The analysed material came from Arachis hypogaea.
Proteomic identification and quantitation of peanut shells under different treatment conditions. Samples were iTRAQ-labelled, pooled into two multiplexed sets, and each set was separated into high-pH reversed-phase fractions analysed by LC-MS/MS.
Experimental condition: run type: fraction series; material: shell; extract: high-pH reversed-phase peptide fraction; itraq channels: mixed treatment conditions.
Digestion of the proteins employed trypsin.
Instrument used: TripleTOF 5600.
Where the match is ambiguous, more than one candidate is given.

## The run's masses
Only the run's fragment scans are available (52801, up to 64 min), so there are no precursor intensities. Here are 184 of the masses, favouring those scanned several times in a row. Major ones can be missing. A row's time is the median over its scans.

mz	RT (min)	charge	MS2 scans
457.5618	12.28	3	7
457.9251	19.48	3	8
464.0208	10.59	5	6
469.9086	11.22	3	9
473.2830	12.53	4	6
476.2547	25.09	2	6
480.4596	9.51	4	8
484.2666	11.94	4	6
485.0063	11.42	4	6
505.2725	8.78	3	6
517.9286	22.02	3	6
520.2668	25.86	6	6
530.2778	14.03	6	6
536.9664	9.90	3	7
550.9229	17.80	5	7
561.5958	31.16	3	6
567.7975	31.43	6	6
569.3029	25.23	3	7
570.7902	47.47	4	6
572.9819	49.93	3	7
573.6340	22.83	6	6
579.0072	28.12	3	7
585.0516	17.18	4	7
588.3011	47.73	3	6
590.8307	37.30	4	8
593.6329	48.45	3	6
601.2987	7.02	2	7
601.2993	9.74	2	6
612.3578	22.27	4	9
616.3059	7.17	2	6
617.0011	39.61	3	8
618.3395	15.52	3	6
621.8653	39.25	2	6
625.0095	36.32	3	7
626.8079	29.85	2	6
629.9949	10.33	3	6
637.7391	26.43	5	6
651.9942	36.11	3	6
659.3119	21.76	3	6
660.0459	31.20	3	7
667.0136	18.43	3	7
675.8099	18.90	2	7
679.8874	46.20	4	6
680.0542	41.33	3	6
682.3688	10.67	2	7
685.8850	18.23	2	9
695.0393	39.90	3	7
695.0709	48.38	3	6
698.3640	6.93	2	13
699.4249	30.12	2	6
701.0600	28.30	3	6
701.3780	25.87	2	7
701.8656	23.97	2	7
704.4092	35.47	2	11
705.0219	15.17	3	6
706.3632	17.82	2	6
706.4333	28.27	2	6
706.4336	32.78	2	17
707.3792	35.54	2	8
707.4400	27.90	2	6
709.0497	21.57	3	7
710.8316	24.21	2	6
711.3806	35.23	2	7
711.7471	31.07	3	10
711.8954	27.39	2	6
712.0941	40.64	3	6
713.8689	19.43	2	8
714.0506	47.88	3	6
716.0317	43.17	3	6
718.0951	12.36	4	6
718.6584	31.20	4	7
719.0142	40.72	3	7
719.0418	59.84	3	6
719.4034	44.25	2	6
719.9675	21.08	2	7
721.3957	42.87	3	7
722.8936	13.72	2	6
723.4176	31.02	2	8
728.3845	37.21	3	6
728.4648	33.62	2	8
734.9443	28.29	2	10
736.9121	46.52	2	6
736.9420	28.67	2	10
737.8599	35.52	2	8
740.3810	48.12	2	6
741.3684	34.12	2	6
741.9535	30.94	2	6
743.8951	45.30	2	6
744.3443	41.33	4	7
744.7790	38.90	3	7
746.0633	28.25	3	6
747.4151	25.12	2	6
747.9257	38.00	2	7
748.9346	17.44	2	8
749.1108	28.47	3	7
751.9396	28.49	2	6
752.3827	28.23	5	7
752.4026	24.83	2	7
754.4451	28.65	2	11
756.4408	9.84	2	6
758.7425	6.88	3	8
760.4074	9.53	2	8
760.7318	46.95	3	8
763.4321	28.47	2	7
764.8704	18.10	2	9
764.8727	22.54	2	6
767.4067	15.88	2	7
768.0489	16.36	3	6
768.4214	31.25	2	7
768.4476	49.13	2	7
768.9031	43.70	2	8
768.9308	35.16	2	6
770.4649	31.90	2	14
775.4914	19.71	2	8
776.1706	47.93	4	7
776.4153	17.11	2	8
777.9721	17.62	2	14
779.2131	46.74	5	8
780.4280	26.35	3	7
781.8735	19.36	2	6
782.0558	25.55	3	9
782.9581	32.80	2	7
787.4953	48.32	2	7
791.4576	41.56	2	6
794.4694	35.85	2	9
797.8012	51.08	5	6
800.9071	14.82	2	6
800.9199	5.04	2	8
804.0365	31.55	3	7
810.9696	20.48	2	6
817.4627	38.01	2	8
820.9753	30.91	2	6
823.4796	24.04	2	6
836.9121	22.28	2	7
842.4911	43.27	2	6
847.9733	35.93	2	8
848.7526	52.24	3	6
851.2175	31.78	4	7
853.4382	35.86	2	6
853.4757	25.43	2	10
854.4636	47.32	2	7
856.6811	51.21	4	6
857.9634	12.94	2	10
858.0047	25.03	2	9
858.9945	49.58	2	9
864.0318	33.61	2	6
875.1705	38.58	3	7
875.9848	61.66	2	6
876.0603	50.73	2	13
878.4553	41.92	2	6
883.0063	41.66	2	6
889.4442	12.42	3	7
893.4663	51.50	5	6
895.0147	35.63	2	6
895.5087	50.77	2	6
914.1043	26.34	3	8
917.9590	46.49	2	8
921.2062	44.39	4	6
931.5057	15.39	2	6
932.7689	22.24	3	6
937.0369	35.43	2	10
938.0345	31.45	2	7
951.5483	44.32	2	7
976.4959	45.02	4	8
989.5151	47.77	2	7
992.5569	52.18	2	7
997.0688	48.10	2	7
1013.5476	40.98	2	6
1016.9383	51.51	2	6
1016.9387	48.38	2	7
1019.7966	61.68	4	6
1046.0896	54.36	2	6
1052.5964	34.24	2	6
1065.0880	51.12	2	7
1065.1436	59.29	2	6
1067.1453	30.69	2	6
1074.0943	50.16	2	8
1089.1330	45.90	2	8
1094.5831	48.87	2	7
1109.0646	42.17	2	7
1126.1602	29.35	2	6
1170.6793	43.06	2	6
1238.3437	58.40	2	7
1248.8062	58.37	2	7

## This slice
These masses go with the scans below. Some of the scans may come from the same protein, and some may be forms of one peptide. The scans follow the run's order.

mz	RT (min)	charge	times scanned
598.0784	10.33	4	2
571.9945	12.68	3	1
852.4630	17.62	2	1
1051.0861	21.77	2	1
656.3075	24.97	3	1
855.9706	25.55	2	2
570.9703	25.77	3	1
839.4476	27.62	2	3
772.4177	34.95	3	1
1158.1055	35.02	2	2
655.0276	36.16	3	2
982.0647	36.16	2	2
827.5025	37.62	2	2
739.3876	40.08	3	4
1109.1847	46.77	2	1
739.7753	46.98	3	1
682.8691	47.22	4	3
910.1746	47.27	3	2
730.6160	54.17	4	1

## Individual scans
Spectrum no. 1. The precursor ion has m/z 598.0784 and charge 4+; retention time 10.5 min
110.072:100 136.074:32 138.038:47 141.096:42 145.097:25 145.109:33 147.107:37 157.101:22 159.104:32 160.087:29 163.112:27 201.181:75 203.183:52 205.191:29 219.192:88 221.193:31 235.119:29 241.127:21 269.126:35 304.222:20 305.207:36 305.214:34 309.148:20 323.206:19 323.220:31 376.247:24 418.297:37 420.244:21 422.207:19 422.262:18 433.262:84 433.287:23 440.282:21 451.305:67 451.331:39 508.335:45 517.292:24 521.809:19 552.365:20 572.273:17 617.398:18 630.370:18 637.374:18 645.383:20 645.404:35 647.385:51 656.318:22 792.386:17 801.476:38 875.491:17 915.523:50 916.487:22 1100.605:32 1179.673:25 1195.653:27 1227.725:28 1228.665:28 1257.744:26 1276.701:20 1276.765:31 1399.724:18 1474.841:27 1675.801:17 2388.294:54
Fragment ions: imm(H) = 110.072 | b6 = 915.523 | y2 = 508.335 | b5 = 801.476 | y3 = 645.404 | intact tag = 305.214 | y10 = 1276.765 | y12 = 1474.841 | y9 = 1179.673 | y3²⁺ = 323.206 | y8²⁺ = 521.809 | b3-NH3 = 630.370
Sequences that fit:
  (+304.21)-QLTPGNPTPHGGGLIHGK(+304.21) [90%]

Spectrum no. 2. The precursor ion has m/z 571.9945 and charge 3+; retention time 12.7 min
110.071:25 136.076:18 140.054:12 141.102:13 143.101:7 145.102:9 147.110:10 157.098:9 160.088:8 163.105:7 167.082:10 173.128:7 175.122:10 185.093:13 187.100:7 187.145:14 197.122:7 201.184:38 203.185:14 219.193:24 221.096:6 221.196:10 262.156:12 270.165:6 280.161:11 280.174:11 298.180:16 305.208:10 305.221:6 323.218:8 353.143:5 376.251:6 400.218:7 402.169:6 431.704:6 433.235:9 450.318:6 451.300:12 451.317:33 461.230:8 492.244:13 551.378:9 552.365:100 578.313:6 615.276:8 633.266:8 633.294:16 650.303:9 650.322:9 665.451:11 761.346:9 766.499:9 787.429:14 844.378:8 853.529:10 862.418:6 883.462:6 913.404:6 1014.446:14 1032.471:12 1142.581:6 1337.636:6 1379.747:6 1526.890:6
Fragment ions: no assignments
Sequences that fit: unknown

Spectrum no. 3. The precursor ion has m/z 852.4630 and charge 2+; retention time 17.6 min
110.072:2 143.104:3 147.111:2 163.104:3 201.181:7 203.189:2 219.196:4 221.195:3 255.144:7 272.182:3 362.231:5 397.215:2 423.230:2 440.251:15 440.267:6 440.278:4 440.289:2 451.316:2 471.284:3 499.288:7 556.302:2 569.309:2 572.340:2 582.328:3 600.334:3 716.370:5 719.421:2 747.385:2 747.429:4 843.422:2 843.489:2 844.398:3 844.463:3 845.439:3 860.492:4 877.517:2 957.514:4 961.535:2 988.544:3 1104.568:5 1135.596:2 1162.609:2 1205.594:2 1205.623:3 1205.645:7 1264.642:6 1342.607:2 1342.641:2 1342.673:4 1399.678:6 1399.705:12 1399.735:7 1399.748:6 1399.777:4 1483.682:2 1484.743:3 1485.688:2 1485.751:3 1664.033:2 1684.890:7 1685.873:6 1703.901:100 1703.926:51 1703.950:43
Fragment ions: parent = 1703.901 | b2 = 499.288 | y2-NH3 = 255.144 | y4 = 440.267 | b8 = 1264.642 | b1 = 362.231 | y9 = 1104.568 | y6 = 716.370 | y11 = 1342.673 | y8 = 957.514 | b5 = 860.492 | b3-H2O = 582.328 | b3 = 600.334 | y10 = 1205.623 | b6 = 988.544 | b7 = 1135.596 | imm(H) = 110.072 | y5 = 569.309 | y4-NH3 = 423.230 | a3 = 572.340
Sequences that fit:
  (+304.21)-GHTFIQFEPAPR [99%]

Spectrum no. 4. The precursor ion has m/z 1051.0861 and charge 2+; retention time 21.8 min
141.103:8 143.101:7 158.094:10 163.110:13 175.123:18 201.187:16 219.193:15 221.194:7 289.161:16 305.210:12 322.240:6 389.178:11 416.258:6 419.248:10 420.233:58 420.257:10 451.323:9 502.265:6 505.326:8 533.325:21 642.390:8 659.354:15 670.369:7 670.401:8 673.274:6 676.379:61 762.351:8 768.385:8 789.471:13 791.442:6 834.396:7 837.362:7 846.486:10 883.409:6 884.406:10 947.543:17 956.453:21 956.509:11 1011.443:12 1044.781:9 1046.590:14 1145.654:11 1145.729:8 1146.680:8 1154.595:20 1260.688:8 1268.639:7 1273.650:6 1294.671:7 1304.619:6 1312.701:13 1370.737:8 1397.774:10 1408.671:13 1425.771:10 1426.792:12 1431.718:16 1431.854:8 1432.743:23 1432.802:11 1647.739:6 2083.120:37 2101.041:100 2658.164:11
Fragment ions: y5 = 676.379 | b1 = 420.233 | b2 = 533.325 | b8 = 1154.595 | y8 = 947.543 | y5-NH3 = 659.354 | y9 = 1046.590 | b10 = 1312.701 | y6 = 789.471 | intact tag = 305.210 | y10 = 1145.654 | y1-NH3 = 158.094 | b11 = 1425.771 | y7 = 846.486 | a11 = 1397.774 | a3 = 642.390 | a2 = 505.326 | y11 = 1260.688 | b10-H2O = 1294.671 | y3 = 416.258 | int. IPYQ = 502.265
Sequences that fit:
  (+304.21)-DIHGNDVVTGIPYQIR [99%]

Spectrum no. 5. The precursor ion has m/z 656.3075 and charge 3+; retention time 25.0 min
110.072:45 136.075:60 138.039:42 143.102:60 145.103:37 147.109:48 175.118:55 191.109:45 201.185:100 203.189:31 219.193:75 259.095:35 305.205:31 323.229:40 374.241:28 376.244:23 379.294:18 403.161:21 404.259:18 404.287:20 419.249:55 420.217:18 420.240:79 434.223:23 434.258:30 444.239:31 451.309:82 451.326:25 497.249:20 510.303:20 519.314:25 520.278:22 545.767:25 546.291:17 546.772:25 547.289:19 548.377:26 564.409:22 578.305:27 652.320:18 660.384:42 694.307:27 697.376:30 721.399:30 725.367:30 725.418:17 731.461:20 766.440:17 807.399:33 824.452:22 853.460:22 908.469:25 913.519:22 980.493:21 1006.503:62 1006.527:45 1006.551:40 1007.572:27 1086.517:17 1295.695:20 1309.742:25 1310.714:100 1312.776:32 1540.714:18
Fragment ions: no assignments
Sequences that fit: no reliable match

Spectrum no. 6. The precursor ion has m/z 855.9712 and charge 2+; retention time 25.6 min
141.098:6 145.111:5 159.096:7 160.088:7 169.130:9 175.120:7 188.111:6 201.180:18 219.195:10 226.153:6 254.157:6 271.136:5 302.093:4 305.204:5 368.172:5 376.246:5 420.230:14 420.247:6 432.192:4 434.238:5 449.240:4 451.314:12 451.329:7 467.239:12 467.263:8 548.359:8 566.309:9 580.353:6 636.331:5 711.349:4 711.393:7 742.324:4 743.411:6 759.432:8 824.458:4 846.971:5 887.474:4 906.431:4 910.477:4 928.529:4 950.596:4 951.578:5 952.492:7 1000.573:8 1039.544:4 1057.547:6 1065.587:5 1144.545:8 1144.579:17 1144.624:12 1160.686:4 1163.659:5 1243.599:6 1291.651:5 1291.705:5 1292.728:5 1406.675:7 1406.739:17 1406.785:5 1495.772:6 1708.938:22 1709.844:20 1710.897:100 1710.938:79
Fragment ions: parent = 1710.938 | y7 = 759.432 | y9 = 1000.573 | y1 = 175.120 | b5 = 952.492 | b1 = 420.247 | b6 = 1065.587 | y11 = 1291.705 | parent-H2O²⁺ = 846.971 | y10 = 1163.659 | b3 = 711.349 | b4 = 824.458
Sequences that fit:
  (+304.21)-DQYLQLSSSLPR [90%]

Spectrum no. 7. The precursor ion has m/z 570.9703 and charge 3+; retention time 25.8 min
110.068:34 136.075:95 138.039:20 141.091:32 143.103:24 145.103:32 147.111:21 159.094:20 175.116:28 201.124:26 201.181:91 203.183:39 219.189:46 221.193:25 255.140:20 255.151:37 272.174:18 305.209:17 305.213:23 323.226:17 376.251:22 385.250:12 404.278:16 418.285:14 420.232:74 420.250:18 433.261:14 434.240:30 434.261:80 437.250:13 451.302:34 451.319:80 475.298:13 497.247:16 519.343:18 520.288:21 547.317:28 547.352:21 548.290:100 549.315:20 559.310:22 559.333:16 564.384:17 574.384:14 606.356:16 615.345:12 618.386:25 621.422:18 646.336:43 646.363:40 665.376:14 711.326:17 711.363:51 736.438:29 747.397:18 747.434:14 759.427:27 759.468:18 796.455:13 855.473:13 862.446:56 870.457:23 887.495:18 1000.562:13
The same neutral mass as scan 6, in a different charge state and at about the same time. Recurring here: that scan's b3, y1, y7 and y9.
Fragment ions: b2 = 548.290 | imm(Y) = 136.075 | b1 = 420.232 | b3 = 711.363 | y6 = 646.336 | y1 = 175.116 | y7 = 759.427 | y8-NH3 = 870.457 | y5 = 559.310 | a2 = 520.288 | y2-NH3 = 255.140 | y8 = 887.495 | y2 = 272.174 | intact tag = 305.209 | y9 = 1000.562 | y3 = 385.250
Sequences that fit:
  (+304.21)-DQYLQLSSSLPR [99%]

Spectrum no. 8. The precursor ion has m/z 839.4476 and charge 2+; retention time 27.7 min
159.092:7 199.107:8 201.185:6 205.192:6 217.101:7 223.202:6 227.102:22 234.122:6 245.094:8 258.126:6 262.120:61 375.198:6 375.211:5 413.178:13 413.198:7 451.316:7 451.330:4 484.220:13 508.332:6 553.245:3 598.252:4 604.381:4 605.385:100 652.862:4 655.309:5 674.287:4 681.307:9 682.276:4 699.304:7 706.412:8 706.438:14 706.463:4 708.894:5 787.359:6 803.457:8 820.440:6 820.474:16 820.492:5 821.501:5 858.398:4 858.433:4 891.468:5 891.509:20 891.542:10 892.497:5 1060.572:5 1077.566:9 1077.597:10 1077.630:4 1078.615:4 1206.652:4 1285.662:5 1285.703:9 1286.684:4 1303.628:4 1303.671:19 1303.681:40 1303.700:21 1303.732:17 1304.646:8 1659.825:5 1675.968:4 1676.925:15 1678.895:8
Fragment ions: y3 = 605.385 | b2 = 262.120 | int. PE = 227.102 | y9 = 1303.700 | y6 = 891.509 | y5 = 820.474 | y4 = 706.438 | int. PEWA = 484.220 | int. PEW = 413.178 | y7 = 1077.597 | y9-H2O = 1285.703 | b2-NH3 = 245.094 | int. TP = 199.107 | y5-NH3 = 803.457 | int. PEWANT = 699.304 | y1 = 451.316 | imm(W) = 159.092 | y2 = 508.332 | a2 = 234.122 | b3 = 375.198 | y7-NH3 = 1060.572 | y10²⁺ = 708.894 | y9-NH3 = 1286.684 | b7 = 858.398 | y8 = 1206.652
Sequences that fit:
  FNIPEWANTPGK(+304.21) [99%]

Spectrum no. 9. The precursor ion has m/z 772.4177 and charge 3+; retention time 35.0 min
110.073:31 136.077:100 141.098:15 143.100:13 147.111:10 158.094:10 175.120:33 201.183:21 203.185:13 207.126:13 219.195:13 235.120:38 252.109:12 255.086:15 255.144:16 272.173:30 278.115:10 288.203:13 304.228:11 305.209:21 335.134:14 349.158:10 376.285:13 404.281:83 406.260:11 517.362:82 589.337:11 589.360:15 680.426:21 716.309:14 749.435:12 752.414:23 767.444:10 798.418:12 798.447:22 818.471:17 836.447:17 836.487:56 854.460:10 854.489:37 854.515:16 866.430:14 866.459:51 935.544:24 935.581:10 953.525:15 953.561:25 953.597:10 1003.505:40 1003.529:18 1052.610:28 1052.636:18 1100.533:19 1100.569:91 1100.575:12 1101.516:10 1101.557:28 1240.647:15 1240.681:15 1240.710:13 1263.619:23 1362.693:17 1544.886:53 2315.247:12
Fragment ions: imm(Y) = 136.077 | y9 = 1100.569 | b1 = 404.281 | b2 = 517.362 | b5-H2O = 836.487 | y7 = 866.459 | y8 = 1003.505 | int. PH = 235.120 | b5 = 854.489 | y1 = 175.120 | imm(H) = 110.073 | y2 = 272.173 | b6 = 953.561 | b6-H2O = 935.544 | y6 = 752.414 | y10 = 1263.619 | b3 = 680.426 | b7 = 1052.636 | y11 = 1362.693 | y2-NH3 = 255.144 | int. PHNYGF = 716.309 | int. NYG = 335.134 | a1 = 376.285 | int. PH-CO = 207.126 | parent = 2315.247 | int. HN = 252.109 | b4-H2O = 749.435 | y5 = 589.337 | y1-NH3 = 158.094 | int. NY = 278.115
Sequences that fit:
  (+304.21)-VLYSSVVYPHNYGFIPR [99%]

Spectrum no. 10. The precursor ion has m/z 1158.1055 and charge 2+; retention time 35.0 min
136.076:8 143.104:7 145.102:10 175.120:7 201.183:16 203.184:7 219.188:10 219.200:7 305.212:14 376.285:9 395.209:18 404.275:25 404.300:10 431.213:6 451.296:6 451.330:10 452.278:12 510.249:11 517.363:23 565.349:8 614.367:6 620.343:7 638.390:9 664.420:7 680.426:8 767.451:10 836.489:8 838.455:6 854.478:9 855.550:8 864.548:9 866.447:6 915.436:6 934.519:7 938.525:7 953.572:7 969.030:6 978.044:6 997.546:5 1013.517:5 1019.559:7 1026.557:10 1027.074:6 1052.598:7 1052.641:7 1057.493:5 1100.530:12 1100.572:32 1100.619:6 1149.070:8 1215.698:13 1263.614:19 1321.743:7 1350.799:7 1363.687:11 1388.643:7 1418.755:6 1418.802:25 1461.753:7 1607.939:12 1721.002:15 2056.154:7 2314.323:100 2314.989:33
The same neutral mass as scan 9, at another charge and at about the same time. The peaks in common include scan 9's b3, b5, b6, b7, y1, y7, y9 and y10.
Fragment ions: y9 = 1100.572 | b1 = 404.275 | b2 = 517.363 | y10 = 1263.614 | intact tag = 305.212 | b8 = 1215.698 | b4 = 767.451 | b5 = 854.478 | a1 = 376.285 | imm(Y) = 136.076 | b3 = 680.426 | b5-H2O = 836.489 | y12 = 1461.753 | b6 = 953.572 | b7 = 1052.641 | y1 = 175.120 | y7 = 866.447
Sequences that fit:
  (+304.21)-VLYSSVVYPHNYGFIPR [99%]
Probable co-eluting peptide: (+304.21)-K(+304.21)GLLQSDQELFSTPGAETVSIVNK(+304.21), 3+, precursor 1158.68. Ions: y5 = 864.548 | y11 = 1418.802 | b10 = 1721.002 | b13 = 2056.154

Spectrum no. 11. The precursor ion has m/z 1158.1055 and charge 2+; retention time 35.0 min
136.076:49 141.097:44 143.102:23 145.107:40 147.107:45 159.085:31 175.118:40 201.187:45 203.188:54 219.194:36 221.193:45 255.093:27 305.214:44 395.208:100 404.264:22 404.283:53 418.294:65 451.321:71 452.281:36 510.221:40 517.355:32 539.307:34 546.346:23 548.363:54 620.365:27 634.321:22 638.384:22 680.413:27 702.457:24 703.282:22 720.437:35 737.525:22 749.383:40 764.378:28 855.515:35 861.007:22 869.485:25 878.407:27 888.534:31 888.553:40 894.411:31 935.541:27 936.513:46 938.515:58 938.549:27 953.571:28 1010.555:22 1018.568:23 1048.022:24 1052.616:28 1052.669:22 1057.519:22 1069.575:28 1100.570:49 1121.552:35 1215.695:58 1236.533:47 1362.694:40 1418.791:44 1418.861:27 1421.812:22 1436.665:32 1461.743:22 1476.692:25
The same precursor as scan 10 and at about the same time. Shared peaks include scan 10's b1, b2, b6, b8, y1, y9 and y12.
Fragment ions: b8 = 1215.695 | b1 = 404.283 | imm(Y) = 136.076 | y9 = 1100.570 | intact tag = 305.214 | y1 = 175.118 | y11 = 1362.694 | b2 = 517.355 | b6 = 953.571 | b7 = 1052.616 | b6-H2O = 935.541 | y12 = 1461.743
Sequences that fit:
  (+304.21)-VLYSSVVYPHNYGFIPR [90%]

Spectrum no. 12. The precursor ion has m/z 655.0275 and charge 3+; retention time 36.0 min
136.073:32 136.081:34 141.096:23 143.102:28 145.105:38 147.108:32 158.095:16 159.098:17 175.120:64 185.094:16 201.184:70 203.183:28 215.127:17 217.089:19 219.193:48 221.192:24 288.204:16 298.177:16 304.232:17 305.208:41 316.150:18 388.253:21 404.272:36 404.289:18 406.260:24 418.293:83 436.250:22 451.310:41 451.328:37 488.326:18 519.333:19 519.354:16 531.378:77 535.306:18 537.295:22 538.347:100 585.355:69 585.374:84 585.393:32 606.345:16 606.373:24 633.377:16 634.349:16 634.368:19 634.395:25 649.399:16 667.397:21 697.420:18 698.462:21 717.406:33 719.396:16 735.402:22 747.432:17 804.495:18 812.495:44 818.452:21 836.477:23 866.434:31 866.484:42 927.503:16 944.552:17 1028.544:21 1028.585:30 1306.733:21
Fragment ions: y5 = 585.374 | y1 = 175.120 | y7 = 812.495 | b4-H2O = 717.406 | y9 = 1028.585 | b1 = 406.260 | a3 = 606.373 | b5 = 836.477 | y6 = 698.462 | b5-H2O = 818.452 | b3 = 634.368 | int. VTD = 316.150 | y4 = 488.326 | y2 = 288.204 | y1-NH3 = 158.095 | b2 = 519.354 | int. LPS = 298.177 | y11-NH3²⁺ = 606.345
Sequences that fit:
  (+304.21)-TIDTTVTDNLPSIIR [99%]

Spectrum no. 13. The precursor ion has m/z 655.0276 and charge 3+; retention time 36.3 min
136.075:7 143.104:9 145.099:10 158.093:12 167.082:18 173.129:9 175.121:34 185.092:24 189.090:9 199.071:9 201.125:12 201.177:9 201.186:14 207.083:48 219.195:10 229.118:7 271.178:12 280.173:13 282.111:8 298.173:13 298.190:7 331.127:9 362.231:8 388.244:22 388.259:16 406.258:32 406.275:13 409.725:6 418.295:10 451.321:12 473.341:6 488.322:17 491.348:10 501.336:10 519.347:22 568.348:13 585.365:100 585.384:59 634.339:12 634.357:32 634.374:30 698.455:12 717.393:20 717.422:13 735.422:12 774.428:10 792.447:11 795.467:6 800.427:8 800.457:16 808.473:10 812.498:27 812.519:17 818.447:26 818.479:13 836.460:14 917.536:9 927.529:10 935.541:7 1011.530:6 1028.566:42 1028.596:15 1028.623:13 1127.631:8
Same precursor as scan 12 and at about the same time. Recurring here: that scan's b3, b5, y1, y4, y5, y6, y7 and y9.
Fragment ions: y5 = 585.365 | y9 = 1028.566 | y1 = 175.121 | b1 = 406.258 | b3 = 634.374 | y7 = 812.498 | b5-H2O = 818.447 | int. PS = 185.092 | b2 = 519.347 | int. PS-H2O = 167.082 | y4 = 488.322 | b5 = 836.460 | y5-NH3 = 568.348 | b4-H2O = 717.422 | int. TV = 201.125 | y2-NH3 = 271.178 | b4 = 735.422 | y6 = 698.455 | y1-NH3 = 158.093 | a5 = 808.473 | b2-H2O = 501.336 | y8 = 927.529 | a2 = 491.348 | int. TDN = 331.127 | int. TV-CO = 173.129 | b6-H2O = 917.536 | y10 = 1127.631 | int. ID = 229.118 | b6 = 935.541 | y7-NH3 = 795.467 | y9-NH3 = 1011.530
Sequences that fit:
  (+304.21)-TIDTTVTDNLPSIIR [99%]

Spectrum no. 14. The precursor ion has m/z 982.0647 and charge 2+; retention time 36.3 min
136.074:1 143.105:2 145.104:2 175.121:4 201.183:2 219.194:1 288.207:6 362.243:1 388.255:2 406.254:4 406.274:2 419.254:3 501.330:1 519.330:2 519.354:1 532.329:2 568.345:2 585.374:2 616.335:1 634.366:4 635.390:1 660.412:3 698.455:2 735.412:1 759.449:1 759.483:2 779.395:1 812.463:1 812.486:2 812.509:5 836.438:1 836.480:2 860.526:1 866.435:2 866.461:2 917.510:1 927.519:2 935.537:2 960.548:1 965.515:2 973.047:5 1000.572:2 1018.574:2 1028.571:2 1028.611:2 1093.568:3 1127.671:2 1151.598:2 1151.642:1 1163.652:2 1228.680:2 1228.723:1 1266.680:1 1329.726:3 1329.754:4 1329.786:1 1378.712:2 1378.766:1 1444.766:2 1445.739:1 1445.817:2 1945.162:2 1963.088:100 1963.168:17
The same neutral mass as scan 13, in a different charge state and at about the same time. The peaks in common include that scan's b4, b6, y1, y5, y6, y7, y8 and y9.
Fragment ions: parent = 1963.088 | y2 = 288.207 | y7 = 812.509 | parent-H2O²⁺ = 973.047 | b3 = 634.366 | b1 = 406.254 | y1 = 175.121 | y12 = 1329.726 | y11 = 1228.680 | b6 = 935.537 | y13 = 1444.766 | b7-H2O = 1018.574 | b10 = 1378.712 | b8 = 1151.598 | y6 = 698.455 | y5 = 585.374 | y8 = 927.519 | y9 = 1028.571 | y5-NH3 = 568.345 | b5 = 836.480 | b2 = 519.354 | b2-H2O = 501.330 | b4 = 735.412 | b6-H2O = 917.510
Sequences that fit:
  (+304.21)-TIDTTVTDNLPSIIR [99%]

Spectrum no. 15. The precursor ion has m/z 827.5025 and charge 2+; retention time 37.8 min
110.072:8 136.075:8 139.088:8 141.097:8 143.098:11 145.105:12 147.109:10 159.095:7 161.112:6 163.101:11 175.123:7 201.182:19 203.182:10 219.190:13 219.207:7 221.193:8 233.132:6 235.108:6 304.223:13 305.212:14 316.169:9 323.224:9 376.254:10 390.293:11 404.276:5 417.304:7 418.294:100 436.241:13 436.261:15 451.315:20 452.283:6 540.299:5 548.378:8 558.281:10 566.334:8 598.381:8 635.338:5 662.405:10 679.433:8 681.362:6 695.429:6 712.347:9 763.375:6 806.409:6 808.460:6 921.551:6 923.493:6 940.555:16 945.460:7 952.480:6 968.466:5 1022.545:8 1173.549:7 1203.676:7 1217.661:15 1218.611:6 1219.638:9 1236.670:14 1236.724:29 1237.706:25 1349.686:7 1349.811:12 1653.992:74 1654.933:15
Fragment ions: b1 = 418.294 | parent = 1653.992 | y8 = 1236.724 | y1 = 451.315 | intact tag = 305.212 | a1 = 390.293 | b3 = 662.405 | y3 = 679.433 | y2 = 566.334 | b8 = 1203.676 | y5 = 921.551 | y5-H2O²⁺ = 452.283 | y4 = 808.460
Sequences that fit:
  (+304.21)-LPFAIEIDK(+304.21) [99%]

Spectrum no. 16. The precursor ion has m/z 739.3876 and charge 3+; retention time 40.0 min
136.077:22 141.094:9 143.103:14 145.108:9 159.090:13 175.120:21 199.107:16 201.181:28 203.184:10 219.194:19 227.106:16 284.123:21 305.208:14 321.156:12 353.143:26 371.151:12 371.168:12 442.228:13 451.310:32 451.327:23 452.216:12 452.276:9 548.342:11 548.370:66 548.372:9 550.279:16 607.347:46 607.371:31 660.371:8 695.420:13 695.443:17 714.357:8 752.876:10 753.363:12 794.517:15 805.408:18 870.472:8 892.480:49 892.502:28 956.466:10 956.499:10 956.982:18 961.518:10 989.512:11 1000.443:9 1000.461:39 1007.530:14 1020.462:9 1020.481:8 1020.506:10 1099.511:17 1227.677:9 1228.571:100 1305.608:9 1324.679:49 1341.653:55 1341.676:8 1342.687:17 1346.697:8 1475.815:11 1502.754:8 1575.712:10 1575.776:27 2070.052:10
Fragment ions: b8 = 1324.679 | y8 = 892.480 | y5 = 607.347 | imm(Y) = 136.077 | y1 = 175.120 | b11²⁺ = 805.408 | y9 = 1007.530 | y2-NH3 = 321.156 | y9-H2O = 989.512 | b1 = 452.276 | y12 = 1346.697 | b4 = 870.472
Sequences that fit:
  (+304.21)-FFDRPLEN(+0.98)GLDVGIYR [60%]

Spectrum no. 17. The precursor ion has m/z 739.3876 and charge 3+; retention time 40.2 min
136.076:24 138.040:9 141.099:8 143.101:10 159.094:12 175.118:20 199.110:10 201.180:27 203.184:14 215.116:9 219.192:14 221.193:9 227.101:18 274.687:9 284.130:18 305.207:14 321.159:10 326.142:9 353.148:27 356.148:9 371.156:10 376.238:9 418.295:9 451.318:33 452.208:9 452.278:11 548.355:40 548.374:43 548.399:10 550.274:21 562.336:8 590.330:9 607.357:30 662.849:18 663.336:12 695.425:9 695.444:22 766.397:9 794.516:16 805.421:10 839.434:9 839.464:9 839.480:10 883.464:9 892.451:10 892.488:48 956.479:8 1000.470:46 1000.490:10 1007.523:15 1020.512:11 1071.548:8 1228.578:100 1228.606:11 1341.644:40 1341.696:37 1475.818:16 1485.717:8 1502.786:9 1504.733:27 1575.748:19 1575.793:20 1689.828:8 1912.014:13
Fragment ions: y8 = 892.488 | y5 = 607.357 | imm(Y) = 136.076 | y1 = 175.118 | b8²⁺ = 662.849 | y9 = 1007.523 | b1 = 452.278 | b11²⁺ = 805.421 | y2-NH3 = 321.159 | y5-NH3 = 590.330 | b13²⁺ = 883.464 | y13 = 1502.786
Sequences that fit:
  (+304.21)-FFDRPLEN(+0.98)GLDVGIYR [75%]

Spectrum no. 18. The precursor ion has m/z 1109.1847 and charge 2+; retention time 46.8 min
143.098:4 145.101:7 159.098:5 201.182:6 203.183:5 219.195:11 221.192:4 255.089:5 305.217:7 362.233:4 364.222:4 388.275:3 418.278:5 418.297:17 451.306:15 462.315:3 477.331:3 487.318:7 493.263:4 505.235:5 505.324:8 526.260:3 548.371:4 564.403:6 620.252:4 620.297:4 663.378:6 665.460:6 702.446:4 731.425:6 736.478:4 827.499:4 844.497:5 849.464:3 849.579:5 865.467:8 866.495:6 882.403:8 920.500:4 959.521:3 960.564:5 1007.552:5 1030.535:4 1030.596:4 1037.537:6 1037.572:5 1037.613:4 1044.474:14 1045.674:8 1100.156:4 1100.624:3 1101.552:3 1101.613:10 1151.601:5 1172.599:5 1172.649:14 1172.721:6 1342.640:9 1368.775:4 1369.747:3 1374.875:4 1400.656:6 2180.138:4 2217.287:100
Fragment ions: b1 = 418.297 | b9 = 1172.649 | b8 = 1101.613 | y7 = 1045.674 | b2 = 505.324 | b2-H2O = 487.318 | y2 = 564.403 | b4 = 731.425 | y3 = 665.460 | b5 = 844.497 | y5 = 849.579 | y4 = 736.478 | b11 = 1368.775 | parent-H2O²⁺ = 1100.156 | a2 = 477.331 | b6 = 959.521
Sequences that fit:
  (+304.21)-LSPELDAAAPVLATLK(+304.21) [99%]

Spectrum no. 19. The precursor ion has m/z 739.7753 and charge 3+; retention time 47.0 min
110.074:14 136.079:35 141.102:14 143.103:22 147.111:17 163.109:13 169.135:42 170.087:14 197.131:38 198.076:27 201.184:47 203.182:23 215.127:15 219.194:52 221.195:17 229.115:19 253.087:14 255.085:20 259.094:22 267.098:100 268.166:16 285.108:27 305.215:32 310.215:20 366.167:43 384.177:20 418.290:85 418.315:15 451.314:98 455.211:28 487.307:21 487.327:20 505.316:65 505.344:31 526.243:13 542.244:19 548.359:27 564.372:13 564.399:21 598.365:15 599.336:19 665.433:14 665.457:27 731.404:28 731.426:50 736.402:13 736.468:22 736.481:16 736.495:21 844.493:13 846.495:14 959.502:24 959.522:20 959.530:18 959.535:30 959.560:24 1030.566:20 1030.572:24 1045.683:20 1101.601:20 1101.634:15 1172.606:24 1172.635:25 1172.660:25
The same neutral mass as scan 18, at another charge and at about the same time. Shared peaks include scan 18's b5, b6, b8, b9, y2, y3, y4 and y7.
Fragment ions: y1 = 451.314 | b1 = 418.290 | b2 = 505.316 | b4 = 731.426 | b6 = 959.535 | int. PELD = 455.211 | y3 = 665.457 | b9 = 1172.635 | b7 = 1030.572 | y2 = 564.399 | y7 = 1045.683 | b8 = 1101.601 | b2-H2O = 487.327 | int. APV = 268.166 | y4 = 736.481 | b5 = 844.493 | int. PELDA = 526.243
Sequences that fit:
  (+304.21)-LSPELDAAAPVLATLK(+304.21) [99%]

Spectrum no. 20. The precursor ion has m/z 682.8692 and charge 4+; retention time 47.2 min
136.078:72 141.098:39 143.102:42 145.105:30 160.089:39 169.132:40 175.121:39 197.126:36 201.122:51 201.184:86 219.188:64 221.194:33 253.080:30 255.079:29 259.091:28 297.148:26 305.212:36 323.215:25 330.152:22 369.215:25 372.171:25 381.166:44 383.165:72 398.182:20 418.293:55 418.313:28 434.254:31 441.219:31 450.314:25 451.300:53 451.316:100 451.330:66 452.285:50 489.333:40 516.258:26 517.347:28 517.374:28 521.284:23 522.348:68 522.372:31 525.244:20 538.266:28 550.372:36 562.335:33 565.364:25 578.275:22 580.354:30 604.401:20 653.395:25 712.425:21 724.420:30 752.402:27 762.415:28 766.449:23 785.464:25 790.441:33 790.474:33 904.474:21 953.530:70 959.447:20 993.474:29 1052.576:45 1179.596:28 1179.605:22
Fragment ions: y1 = 451.316 | imm(Y) = 136.078 | b6 = 953.530 | y2 = 522.348 | b1 = 418.293 | b7 = 1052.576 | intact tag = 305.212 | b5 = 790.474 | y4 = 724.420 | b2 = 517.374 | y8 = 1179.596 | y3 = 653.395 | b3 = 604.401
Sequences that fit:
  (+304.21)-LVSEGYVLTVLAPNDEAMAK(+304.21) [99%]

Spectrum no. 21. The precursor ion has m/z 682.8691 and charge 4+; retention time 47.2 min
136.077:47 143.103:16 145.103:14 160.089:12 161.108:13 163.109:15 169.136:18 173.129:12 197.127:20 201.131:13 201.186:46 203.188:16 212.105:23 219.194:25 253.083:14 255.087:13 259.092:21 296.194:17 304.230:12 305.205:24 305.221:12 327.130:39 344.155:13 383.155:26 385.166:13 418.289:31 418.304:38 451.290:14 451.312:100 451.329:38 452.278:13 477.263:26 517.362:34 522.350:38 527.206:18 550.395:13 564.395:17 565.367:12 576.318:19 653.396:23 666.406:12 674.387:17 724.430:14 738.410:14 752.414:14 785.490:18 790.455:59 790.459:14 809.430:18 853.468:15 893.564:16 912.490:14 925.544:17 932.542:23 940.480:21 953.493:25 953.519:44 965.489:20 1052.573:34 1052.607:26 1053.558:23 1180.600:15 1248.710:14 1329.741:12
The same precursor as scan 20 and at about the same time. The peaks in common include that scan's b1, b2, b5, b6, y1, y2, y3 and y4.
Fragment ions: y1 = 451.312 | imm(Y) = 136.077 | b6 = 953.519 | int. PND = 327.130 | b1 = 418.304 | y2 = 522.350 | b2 = 517.362 | b7 = 1052.607 | y3 = 653.396 | int. PNDEA = 527.206 | y5 = 853.468 | b5 = 790.459 | b9-H2O = 1248.710 | y4 = 724.430
Sequences that fit:
  (+304.21)-LVSEGYVLTVLAPNDEAMAK(+304.21) [99%]

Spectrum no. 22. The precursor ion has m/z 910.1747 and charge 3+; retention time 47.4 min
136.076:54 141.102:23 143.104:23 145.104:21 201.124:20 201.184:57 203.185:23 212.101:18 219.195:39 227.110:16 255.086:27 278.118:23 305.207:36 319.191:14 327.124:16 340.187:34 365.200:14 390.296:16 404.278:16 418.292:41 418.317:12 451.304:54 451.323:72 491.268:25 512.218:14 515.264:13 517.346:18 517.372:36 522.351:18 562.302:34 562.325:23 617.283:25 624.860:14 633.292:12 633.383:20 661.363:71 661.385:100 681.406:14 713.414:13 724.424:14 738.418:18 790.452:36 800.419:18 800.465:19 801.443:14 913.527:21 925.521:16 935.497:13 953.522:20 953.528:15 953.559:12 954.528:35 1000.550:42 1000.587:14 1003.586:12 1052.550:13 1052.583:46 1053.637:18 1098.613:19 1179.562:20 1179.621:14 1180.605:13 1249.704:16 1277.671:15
Same neutral mass as scan 20, at another charge and at about the same time. Recurring here: that scan's b1, b2, b6, b7, y1, y2 and y4.
Fragment ions: y1 = 451.323 | imm(Y) = 136.076 | b7 = 1052.583 | b1 = 418.292 | b5 = 790.452 | b2 = 517.372 | b6 = 953.522 | y2 = 522.351 | a6 = 925.521 | a1 = 390.296 | y4 = 724.424 | b6-H2O = 935.497
Sequences that fit:
  (+304.21)-LVSEGYVLTVLAPNDEAMAK(+304.21) [90%]

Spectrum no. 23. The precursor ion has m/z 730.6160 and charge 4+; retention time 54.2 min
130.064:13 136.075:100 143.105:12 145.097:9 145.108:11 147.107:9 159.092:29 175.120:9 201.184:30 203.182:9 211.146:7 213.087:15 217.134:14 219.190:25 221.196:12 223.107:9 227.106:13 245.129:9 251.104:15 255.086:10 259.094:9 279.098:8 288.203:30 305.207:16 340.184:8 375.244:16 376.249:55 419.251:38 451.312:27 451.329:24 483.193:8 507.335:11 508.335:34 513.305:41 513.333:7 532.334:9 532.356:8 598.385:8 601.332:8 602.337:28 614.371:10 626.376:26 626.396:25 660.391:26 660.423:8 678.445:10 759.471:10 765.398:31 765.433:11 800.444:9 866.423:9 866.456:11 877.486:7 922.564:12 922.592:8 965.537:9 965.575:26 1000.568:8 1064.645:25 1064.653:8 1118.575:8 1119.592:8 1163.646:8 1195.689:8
Fragment ions: imm(Y) = 136.075 | b1 = 376.249 | b2 = 513.305 | imm(W) = 159.092 | y1 = 451.312 | b6 = 965.575 | b7 = 1064.645 | b3 = 626.396 | y2 = 614.371 | y4 = 800.444 | int. PLE = 340.184 | b8 = 1195.689
Sequences that fit:
  (+304.21)-AHIPLEVMWTDIDYMDAYK(+304.21) [99%]

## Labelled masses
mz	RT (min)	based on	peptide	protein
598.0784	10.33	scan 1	(+304.21)-QLTPGNPTPHGGGLIHGK(+304.21)	Uncharacterized protein (A0A444YYC7)
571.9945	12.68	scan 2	not assigned	-
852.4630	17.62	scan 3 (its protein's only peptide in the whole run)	(+304.21)-GHTFIQFEPAPR	Serine/threonine-protein phosphatase (A0A445CXB8) (rests on one peptide)
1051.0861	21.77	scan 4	(+304.21)-DIHGNDVVTGIPYQIR	Uncharacterized protein (A0A444YYC7)
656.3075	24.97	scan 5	not assigned	-
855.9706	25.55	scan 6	(+304.21)-DQYLQLSSSLPR	alpha-glucosidase (A0A444ZDZ2)
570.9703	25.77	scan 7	(+304.21)-DQYLQLSSSLPR	alpha-glucosidase (A0A444ZDZ2)
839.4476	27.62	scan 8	FNIPEWANTPGK(+304.21)	Uncharacterized protein (A0A444YYC7)
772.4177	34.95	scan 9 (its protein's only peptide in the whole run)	(+304.21)-VLYSSVVYPHNYGFIPR	inorganic diphosphatase (A0A444YMT7) (rests on one peptide)
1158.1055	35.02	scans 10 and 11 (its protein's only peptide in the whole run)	(+304.21)-VLYSSVVYPHNYGFIPR	inorganic diphosphatase (A0A444YMT7) (rests on one peptide)
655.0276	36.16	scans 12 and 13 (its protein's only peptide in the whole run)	(+304.21)-TIDTTVTDNLPSIIR	Tubulin--tyrosine ligase-like protein 12 SET-like domain-containing protein (A0A445DWA4) (rests on one peptide)
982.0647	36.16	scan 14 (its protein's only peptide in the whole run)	(+304.21)-TIDTTVTDNLPSIIR	Tubulin--tyrosine ligase-like protein 12 SET-like domain-containing protein (A0A445DWA4) (rests on one peptide)
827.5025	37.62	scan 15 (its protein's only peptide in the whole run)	(+304.21)-LPFAIEIDK(+304.21)	Signal recognition particle 19 kDa protein (A0A445AYY7) (rests on one peptide)
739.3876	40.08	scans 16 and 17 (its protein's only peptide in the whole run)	(+304.21)-FFDRPLEN(+0.98)GLDVGIYR (uncertain)	Single-stranded DNA-binding protein (A0A445A1U9), if the peptide is right (rests on one peptide)
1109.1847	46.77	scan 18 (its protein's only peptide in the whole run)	(+304.21)-LSPELDAAAPVLATLK(+304.21)	Thioredoxin domain-containing protein (A0A445APB3) (rests on one peptide)
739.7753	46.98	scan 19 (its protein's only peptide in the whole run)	(+304.21)-LSPELDAAAPVLATLK(+304.21)	Thioredoxin domain-containing protein (A0A445APB3) (rests on one peptide)
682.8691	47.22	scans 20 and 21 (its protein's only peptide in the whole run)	(+304.21)-LVSEGYVLTVLAPNDEAMAK(+304.21)	FAS1 domain-containing protein (A0A445E1B8) (rests on one peptide)
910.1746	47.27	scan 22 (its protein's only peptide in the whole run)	(+304.21)-LVSEGYVLTVLAPNDEAMAK(+304.21)	FAS1 domain-containing protein (A0A445E1B8) (rests on one peptide)
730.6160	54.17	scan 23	(+304.21)-AHIPLEVMWTDIDYMDAYK(+304.21)	alpha-glucosidase (A0A444ZDZ2)

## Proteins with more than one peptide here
- Scans 1, 4 and 8: 3 peptides of Uncharacterized protein (Ahy_B05g074259, A0A444YYC7). These scans cover residues 34-67 and 91-102 of its 231 residues.
- Scans 6, 7 and 23: 2 peptides of alpha-glucosidase (Ahy_B04g069935, A0A444ZDZ2). These scans cover residues 172-183 and 333-351 of its 1679 residues.